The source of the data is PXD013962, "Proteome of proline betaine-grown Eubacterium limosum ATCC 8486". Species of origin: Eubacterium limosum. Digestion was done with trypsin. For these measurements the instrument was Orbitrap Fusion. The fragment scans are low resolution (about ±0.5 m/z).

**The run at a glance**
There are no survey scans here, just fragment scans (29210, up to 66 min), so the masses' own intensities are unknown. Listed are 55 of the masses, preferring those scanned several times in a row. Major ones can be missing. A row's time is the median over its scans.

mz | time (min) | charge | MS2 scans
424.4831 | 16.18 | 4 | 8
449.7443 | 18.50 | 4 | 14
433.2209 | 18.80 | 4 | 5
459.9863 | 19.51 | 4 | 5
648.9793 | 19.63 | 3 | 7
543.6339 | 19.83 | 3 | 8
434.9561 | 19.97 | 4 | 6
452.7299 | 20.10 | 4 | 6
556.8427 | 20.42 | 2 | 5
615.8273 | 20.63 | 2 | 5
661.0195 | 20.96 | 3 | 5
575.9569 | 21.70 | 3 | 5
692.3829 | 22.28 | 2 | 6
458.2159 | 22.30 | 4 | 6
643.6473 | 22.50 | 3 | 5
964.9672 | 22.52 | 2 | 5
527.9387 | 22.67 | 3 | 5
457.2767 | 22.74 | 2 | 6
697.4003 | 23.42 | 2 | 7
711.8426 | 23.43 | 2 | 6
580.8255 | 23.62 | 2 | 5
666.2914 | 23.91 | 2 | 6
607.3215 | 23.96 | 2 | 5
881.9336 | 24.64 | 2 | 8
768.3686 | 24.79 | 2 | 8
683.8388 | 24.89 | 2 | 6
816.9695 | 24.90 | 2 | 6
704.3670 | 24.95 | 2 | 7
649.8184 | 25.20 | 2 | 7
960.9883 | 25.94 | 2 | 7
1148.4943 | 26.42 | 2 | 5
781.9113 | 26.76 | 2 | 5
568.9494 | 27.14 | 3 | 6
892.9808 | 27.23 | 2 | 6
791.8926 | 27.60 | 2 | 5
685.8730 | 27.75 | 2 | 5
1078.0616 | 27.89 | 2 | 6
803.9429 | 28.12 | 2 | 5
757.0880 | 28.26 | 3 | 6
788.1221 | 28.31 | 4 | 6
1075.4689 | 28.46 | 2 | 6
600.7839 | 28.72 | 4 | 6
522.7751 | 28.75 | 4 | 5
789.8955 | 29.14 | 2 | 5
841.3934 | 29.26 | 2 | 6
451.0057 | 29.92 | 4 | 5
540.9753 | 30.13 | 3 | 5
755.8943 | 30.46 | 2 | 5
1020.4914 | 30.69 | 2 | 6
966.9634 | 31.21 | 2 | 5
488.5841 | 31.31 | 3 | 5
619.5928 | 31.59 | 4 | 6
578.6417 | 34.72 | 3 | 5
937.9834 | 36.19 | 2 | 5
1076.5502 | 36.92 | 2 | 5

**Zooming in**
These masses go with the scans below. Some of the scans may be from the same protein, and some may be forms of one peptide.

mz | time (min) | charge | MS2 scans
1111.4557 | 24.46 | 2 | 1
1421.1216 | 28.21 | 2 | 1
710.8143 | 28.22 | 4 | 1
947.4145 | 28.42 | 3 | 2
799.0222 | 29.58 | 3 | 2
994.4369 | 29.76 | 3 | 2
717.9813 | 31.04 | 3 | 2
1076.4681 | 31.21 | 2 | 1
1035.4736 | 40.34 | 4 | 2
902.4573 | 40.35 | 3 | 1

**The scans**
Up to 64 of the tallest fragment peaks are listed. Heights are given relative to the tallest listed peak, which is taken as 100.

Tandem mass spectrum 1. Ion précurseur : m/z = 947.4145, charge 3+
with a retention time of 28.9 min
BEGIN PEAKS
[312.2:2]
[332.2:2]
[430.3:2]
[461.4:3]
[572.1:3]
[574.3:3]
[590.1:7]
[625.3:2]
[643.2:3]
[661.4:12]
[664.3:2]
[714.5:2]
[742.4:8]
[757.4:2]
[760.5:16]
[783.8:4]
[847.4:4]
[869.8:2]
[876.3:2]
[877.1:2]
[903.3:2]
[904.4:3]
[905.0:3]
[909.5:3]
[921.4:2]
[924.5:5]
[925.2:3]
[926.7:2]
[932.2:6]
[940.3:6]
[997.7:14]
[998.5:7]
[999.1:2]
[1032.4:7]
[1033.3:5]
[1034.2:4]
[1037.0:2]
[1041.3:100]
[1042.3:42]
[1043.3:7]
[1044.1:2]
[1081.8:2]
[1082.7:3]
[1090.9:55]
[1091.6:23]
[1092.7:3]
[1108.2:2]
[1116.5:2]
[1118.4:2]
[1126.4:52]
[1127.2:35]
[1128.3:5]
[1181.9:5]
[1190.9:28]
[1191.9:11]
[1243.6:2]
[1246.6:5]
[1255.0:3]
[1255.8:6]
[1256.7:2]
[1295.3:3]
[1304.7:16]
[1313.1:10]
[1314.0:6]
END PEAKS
What each peak is:
  783.8 y13++
  940.3 y16++
  997.7 y17++
  1041.3 y18++
  1090.9 y19++
  1126.4 y20++
  1190.9 y21++
  1313.1 y23++
  461.4 b4
  590.1 b5
  661.4 b6
  760.5 b7
  847.4 b8
  574.3 y5-H2O
  742.4 b7-H2O
Proposed peptides:
1. DTDEEAVSDAEIIEEEETKDKDDSK	good
Protein: Uncharacterized protein (B2M23_20060, A0AAC9QXQ8)

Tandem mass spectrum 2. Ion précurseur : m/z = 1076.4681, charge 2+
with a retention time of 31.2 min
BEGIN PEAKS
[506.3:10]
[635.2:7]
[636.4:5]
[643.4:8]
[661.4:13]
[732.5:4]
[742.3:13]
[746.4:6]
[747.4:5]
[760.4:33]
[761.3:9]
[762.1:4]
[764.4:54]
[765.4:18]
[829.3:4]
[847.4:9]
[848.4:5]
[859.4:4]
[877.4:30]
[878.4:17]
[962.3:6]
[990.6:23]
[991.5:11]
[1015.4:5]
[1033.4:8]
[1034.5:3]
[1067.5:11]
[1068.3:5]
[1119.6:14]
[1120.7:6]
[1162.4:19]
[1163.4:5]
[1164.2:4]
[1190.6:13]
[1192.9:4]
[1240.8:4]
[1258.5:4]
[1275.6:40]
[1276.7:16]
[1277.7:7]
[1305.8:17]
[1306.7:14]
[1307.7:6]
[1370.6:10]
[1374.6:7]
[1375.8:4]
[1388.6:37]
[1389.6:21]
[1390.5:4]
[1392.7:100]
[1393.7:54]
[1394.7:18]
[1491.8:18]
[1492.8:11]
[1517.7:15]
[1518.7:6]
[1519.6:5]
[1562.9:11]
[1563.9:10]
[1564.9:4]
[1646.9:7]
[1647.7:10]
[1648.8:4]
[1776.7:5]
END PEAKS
Against scan 1, this peptide measures about 688.30 Da lighter. Shared peaks include scan 1's b6, b7 and b8.
What each peak is:
  506.3 y4
  635.2 y5
  764.4 y6
  877.4 y7
  990.6 y8
  1119.6 y9
  1190.6 y10
  1305.8 y11
  1392.7 y12
  1491.8 y13
  1562.9 y14
  661.4 b6
  760.4 b7
  847.4 b8
  962.3 b9
  1033.4 b10
  1162.4 b11
  1275.6 b12
  1388.6 b13
  1517.7 b14
  1646.9 b15
  859.4 y7-H2O
  643.4 b6-H2O
  742.3 b7-H2O
  829.3 b8-H2O
  1015.4 b10-H2O
  1370.6 b13-H2O
  732.5 a7
  1067.5 parent-H2O++
  761.3 b7 M+1
  765.4 y6 M+1
  848.4 b8 M+1
  878.4 y7 M+1
  991.5 y8 M+1
  1034.5 b10 M+1
  1120.7 y9 M+1
  1163.4 b11 M+1
  1276.7 b12 M+1
  1306.7 y11 M+1
  1389.6 b13 M+1
  1393.7 y12 M+1
  1492.8 y13 M+1
  1518.7 b14 M+1
  1563.9 y14 M+1
Proposed peptides:
1. DTDEEAVSDAEIIEEEETK	firm
Protein: Uncharacterized protein (B2M23_20060, A0AAC9QXQ8)

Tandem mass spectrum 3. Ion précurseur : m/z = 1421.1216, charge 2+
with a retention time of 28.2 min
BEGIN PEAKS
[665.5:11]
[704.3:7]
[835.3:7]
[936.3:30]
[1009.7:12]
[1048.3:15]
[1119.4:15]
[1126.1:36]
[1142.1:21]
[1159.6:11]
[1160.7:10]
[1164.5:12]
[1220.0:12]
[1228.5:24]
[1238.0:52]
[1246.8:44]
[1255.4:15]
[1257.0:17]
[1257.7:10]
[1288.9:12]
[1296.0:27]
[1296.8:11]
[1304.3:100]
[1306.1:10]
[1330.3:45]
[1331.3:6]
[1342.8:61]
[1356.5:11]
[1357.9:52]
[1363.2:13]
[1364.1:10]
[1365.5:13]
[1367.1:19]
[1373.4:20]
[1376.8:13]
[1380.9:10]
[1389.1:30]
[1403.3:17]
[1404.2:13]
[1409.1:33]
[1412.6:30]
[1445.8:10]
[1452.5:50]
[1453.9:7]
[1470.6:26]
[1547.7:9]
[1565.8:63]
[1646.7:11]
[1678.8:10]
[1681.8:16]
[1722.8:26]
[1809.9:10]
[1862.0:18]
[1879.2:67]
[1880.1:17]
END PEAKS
What each peak is:
  835.3 y7
  936.3 y8
  1452.5 y12
  1565.8 y13
  1678.8 y14
  1879.2 y16
  1126.1 y20++
  1255.4 y22++
  1363.2 y24++
  1646.7 b15
  1246.8 b22++
  1304.3 b23++
  1547.7 y13-H2O
  1257.7 b12-H2O
  1880.1 y16 M+1
Proposed peptides:
1. DTDEEAVSDAEIIEEEETKDKDDSK at M+1	firm
Protein: Uncharacterized protein (B2M23_20060, A0AAC9QXQ8)

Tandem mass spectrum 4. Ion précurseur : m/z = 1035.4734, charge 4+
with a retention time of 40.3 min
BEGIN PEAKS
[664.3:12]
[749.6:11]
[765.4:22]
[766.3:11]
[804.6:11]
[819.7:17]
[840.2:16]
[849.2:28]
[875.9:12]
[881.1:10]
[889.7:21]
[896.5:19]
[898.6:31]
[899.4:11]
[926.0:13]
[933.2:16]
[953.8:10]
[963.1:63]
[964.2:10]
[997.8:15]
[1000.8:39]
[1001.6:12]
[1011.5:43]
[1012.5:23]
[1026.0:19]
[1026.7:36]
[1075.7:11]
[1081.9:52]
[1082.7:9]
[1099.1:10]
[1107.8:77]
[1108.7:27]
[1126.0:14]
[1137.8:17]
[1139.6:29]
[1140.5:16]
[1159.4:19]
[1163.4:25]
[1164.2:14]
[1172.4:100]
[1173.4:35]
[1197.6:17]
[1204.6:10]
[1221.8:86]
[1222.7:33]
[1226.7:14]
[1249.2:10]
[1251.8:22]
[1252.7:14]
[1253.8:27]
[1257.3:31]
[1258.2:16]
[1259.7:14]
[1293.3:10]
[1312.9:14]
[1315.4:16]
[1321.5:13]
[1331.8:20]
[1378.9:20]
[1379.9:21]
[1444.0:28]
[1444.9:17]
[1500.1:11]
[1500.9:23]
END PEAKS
What each peak is:
  664.3 y6
  765.4 y7
  896.5 y8
  1011.5 y9
  1139.6 y10
  933.2 y16++
  1026.0 y18++
  1107.8 y19++
  1172.4 y20++
  1221.8 y21++
  1257.3 y22++
  1321.5 y23++
  1378.9 y24++
  749.6 b14++
  849.2 b16++
  898.6 b17++
  963.1 b18++
  1315.4 b24++
  1379.9 b25++
  1444.0 b26++
  1000.8 b27+++
  1081.9 b29+++
  1137.8 b21++ or y30+++
  766.3 y7 M+1
  1012.5 y9 M+1
  1140.5 y10 M+1
Proposed peptides:
1. IKDGAQDTFGDAYDQAVEYGENLKEQLQDMTDSVTDK at M+1	fair
2. IKDGAQDTFGDAYDQAVEYGEN[Deamidated]LKEQLQDMTDSVTDK	speculative
The 1 Da shift has two readings: isotope or deamidation.
Protein: YtxH domain-containing protein (B2M23_11735, A0AAC9W2Y6)

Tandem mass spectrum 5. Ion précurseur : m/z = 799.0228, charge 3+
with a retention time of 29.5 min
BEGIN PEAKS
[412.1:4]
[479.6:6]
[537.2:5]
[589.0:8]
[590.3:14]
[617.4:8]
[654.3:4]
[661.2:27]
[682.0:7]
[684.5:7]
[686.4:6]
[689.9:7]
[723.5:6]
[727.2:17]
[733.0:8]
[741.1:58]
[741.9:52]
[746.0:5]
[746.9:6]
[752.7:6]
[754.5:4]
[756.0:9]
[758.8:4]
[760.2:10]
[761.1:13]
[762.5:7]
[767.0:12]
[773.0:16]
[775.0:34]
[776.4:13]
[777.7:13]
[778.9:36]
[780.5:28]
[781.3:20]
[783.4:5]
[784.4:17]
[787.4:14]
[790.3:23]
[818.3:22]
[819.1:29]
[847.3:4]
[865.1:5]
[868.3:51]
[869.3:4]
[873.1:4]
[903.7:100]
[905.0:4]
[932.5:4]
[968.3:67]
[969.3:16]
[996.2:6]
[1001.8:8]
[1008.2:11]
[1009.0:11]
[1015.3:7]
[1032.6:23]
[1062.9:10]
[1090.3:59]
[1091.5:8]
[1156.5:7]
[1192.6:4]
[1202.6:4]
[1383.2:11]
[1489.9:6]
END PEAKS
Against scan 2, the neutral mass is about 243.12 Da heavier. Shared peaks include scan 2's b6, b7 and b8.
What each peak is:
  617.4 y10++
  412.1 y10+++
  682.0 y11++
  775.0 y13++
  818.3 y14++
  868.3 y15++
  903.7 y16++
  968.3 y17++
  1032.6 y18++
  1090.3 y19++
  727.2 y19+++
  761.1 y20+++
  590.3 b5
  661.2 b6
  760.2 b7
  847.3 b8
  1015.3 b10-H2O
Proposed peptides:
1. DTDEEAVSDAEIIEEEETKDK	good
Protein: Uncharacterized protein (B2M23_20060, A0AAC9QXQ8)

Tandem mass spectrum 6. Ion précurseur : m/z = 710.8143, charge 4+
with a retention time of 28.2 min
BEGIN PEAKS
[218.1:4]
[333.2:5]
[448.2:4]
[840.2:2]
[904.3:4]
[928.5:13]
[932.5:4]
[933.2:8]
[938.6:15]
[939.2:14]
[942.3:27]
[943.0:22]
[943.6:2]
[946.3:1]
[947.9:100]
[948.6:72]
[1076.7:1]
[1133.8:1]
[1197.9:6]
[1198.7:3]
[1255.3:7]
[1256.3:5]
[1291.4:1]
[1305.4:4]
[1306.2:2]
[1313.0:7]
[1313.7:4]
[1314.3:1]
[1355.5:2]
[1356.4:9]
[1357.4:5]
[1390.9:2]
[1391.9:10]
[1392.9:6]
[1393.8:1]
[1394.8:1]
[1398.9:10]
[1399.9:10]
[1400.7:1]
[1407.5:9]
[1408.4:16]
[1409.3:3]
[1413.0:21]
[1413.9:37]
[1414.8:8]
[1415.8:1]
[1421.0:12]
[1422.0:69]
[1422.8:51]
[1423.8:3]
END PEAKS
Compared with scan 5, this peptide measures about 445.18 Da heavier. Shifted by that mass, divided by the ion's charge: scan 5's y11++ to 904.3 (y15++ here), y18++ to 1255.3 (y22++ here), y19++ to 1313.0 (y23++ here).
What each peak is:
  904.3 y15++
  1255.3 y22++
  1313.0 y23++
  1305.4 y11-H2O
  1306.2 y11-H2O M+1
Proposed peptides:
1. DTDEEAVSDAEIIEEEETKDKDDSK	tentative
Protein: Uncharacterized protein (B2M23_20060, A0AAC9QXQ8), if the peptide is right

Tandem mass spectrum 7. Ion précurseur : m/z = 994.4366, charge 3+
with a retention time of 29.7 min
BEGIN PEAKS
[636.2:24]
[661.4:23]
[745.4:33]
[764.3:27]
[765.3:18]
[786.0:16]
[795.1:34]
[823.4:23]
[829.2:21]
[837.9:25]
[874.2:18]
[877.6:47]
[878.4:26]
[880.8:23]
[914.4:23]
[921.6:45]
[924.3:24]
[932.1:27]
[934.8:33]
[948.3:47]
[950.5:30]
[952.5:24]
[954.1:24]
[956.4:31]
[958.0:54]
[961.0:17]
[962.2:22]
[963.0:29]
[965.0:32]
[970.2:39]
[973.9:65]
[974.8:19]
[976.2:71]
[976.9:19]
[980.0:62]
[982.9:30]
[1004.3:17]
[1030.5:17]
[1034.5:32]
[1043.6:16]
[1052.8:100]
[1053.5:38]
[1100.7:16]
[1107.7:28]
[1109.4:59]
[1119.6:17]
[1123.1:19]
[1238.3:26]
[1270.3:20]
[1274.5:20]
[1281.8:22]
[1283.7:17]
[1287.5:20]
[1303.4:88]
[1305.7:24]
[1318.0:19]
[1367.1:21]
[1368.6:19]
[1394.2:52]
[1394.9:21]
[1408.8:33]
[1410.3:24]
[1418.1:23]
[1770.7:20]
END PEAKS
What each peak is:
  764.3 y6
  877.6 y7
  1119.6 y9
  1305.7 y11
  745.4 b14++
  795.1 b15++
  1052.8 b20++
  1109.4 b21++
  1238.3 b23++
  1367.1 b25++
  1287.5 y11-H2O
  786.0 b15-H2O++
  1043.6 b20-H2O++
  1408.8 b26-H2O++
  829.2 b8 or b16-H2O++
  878.4 y7 M+1
Proposed peptides:
1. EENGEAAKDTDEEAVSDAEIIEEEETK at M+1	good
Protein: Uncharacterized protein (B2M23_20060, A0AAC9QXQ8)

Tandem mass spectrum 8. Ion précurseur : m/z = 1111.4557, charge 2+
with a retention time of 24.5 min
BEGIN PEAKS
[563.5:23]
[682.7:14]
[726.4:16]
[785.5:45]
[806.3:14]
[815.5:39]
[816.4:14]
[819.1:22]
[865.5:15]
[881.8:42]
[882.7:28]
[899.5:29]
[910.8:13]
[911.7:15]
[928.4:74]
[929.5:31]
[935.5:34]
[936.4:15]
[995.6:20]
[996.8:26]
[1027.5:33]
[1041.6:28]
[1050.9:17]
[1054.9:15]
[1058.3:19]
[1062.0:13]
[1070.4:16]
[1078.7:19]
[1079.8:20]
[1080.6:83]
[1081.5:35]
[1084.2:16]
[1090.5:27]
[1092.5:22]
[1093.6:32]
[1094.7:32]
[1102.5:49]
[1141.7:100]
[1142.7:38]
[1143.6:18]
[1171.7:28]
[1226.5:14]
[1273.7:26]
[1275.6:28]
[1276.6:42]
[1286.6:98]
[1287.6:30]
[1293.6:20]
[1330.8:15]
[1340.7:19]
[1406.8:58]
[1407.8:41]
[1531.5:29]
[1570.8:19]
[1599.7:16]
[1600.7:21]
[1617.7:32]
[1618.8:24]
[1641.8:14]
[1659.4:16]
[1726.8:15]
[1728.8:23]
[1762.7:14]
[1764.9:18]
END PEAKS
What each peak is: no ion series assigned
Proposed peptides: none found

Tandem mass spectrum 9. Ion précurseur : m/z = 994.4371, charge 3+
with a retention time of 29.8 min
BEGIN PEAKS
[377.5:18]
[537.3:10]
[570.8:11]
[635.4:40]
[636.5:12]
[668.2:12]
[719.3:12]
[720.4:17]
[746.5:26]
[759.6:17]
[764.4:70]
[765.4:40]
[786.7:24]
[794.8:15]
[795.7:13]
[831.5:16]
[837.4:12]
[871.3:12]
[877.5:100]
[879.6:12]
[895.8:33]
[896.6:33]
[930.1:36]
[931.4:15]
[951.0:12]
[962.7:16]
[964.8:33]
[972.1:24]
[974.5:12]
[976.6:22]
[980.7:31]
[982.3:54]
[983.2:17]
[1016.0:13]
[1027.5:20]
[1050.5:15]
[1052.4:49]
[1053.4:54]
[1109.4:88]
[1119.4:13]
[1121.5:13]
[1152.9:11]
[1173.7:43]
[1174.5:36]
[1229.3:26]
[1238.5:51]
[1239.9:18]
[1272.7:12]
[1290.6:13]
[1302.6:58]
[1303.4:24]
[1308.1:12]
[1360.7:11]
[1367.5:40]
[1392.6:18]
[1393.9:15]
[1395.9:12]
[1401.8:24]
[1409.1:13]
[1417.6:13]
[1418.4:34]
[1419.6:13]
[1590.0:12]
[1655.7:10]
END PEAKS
What each peak is:
  377.5 y3
  635.4 y5
  764.4 y6
  877.5 y7
  1119.4 y9
  1392.6 y12
  746.5 y13++
  794.8 b15++
  895.8 b17++
  931.4 b18++
  1052.4 b20++
  1109.4 b21++
  1173.7 b22++
  1238.5 b23++
  1302.6 b24++
  1367.5 b25++
  1027.5 b10-H2O
  1229.3 b23-H2O++
  636.5 y5 M+1
  765.4 y6 M+1
Proposed peptides:
1. EENGEAAKDTDEEAVSDAEIIEEEETK at M+1	good
Protein: Uncharacterized protein (B2M23_20060, A0AAC9QXQ8)

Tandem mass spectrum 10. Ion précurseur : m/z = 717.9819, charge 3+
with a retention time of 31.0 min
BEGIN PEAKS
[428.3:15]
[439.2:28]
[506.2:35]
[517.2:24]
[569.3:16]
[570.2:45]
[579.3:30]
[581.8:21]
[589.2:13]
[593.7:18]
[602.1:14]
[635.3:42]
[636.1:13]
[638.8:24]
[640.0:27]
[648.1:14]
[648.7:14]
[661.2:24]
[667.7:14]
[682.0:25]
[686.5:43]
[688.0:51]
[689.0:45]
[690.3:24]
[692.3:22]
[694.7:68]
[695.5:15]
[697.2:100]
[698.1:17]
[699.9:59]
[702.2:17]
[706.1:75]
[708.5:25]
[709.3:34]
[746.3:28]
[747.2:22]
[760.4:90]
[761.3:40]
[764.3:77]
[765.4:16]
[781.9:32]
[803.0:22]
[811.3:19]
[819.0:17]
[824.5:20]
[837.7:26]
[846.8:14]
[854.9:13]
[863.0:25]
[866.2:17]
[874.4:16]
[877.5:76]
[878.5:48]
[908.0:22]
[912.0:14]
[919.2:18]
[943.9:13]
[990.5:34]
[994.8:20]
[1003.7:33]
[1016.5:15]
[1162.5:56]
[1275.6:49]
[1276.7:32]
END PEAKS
Same neutral mass as scan 2, in a different charge state and at about the same time. Shared peaks include scan 2's b7, b11, b12, y4, y5, y6, y7 and y8.
What each peak is:
  506.2 y4
  635.3 y5
  764.3 y6
  877.5 y7
  439.2 y7++
  990.5 y8
  697.2 y12++
  781.9 y14++
  661.2 b6
  760.4 b7
  517.2 b10++
  1162.5 b11
  581.8 b11++
  1275.6 b12
  694.7 b13++
  1003.7 b18++
  943.9 b17-H2O++
  746.3 y13++ or y6-H2O
  636.1 y5 M+1
  761.3 b7 M+1
  765.4 y6 M+1
  878.5 y7 M+1
  1276.7 b12 M+1
Proposed peptides:
1. DTDEEAVSDAEIIEEEETK	firm
Protein: Uncharacterized protein (B2M23_20060, A0AAC9QXQ8)

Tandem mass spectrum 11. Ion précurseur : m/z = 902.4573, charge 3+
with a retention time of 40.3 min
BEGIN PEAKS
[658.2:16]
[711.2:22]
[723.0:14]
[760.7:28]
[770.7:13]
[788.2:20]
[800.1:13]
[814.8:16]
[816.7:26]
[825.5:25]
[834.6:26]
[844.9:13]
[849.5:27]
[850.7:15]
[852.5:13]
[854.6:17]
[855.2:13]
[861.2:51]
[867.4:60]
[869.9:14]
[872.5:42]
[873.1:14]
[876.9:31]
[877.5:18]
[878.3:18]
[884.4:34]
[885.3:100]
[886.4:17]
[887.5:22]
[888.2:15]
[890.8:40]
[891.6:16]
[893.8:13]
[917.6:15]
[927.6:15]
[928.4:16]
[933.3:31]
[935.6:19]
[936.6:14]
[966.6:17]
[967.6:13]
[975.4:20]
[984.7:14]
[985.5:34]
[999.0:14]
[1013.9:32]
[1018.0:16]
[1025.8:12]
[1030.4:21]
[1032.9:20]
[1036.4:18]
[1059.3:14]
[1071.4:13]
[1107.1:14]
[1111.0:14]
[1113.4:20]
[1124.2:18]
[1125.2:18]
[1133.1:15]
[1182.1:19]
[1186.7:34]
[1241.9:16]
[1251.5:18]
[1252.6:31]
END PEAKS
What each peak is:
  985.5 y8
  1186.7 y10
  1059.3 y20++
  834.6 b9
  935.6 b10
  711.2 b15++
  760.7 b16++
  861.2 b18++
  1113.4 b22++
Proposed peptides:
1. AAALDFSSATPAFVAVNSPFLFNYGK	good
Protein: Uncharacterized protein (B2M23_17570, A0AAC9QWT4)

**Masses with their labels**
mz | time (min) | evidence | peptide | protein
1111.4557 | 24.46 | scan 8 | unknown | -
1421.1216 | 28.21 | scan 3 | DTDEEAVSDAEIIEEEETKDKDDSK at M+1 | Uncharacterized protein (A0AAC9QXQ8)
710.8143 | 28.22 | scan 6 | DTDEEAVSDAEIIEEEETKDKDDSK (uncertain) | Uncharacterized protein (A0AAC9QXQ8), if the peptide is right
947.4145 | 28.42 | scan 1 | DTDEEAVSDAEIIEEEETKDKDDSK | Uncharacterized protein (A0AAC9QXQ8)
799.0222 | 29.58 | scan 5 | DTDEEAVSDAEIIEEEETKDK | Uncharacterized protein (A0AAC9QXQ8)
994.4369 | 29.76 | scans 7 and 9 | EENGEAAKDTDEEAVSDAEIIEEEETK at M+1 | Uncharacterized protein (A0AAC9QXQ8)
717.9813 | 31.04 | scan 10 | DTDEEAVSDAEIIEEEETK | Uncharacterized protein (A0AAC9QXQ8)
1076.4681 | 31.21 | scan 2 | DTDEEAVSDAEIIEEEETK | Uncharacterized protein (A0AAC9QXQ8)
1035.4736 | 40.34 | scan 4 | IKDGAQDTFGDAYDQAVEYGENLKEQLQDMTDSVTDK at M+1 (uncertain) | YtxH domain-containing protein (A0AAC9W2Y6)
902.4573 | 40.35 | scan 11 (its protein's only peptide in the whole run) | AAALDFSSATPAFVAVNSPFLFNYGK | Uncharacterized protein (A0AAC9QWT4) (rests on one peptide)

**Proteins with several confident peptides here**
- Scans 1, 2, 3, 5, 7, 9 and 10: 4 peptides of Uncharacterized protein (B2M23_20060, A0AAC9QXQ8). These scans cover residues 105-137 of its 139 residues. Scan 6 may belong here too.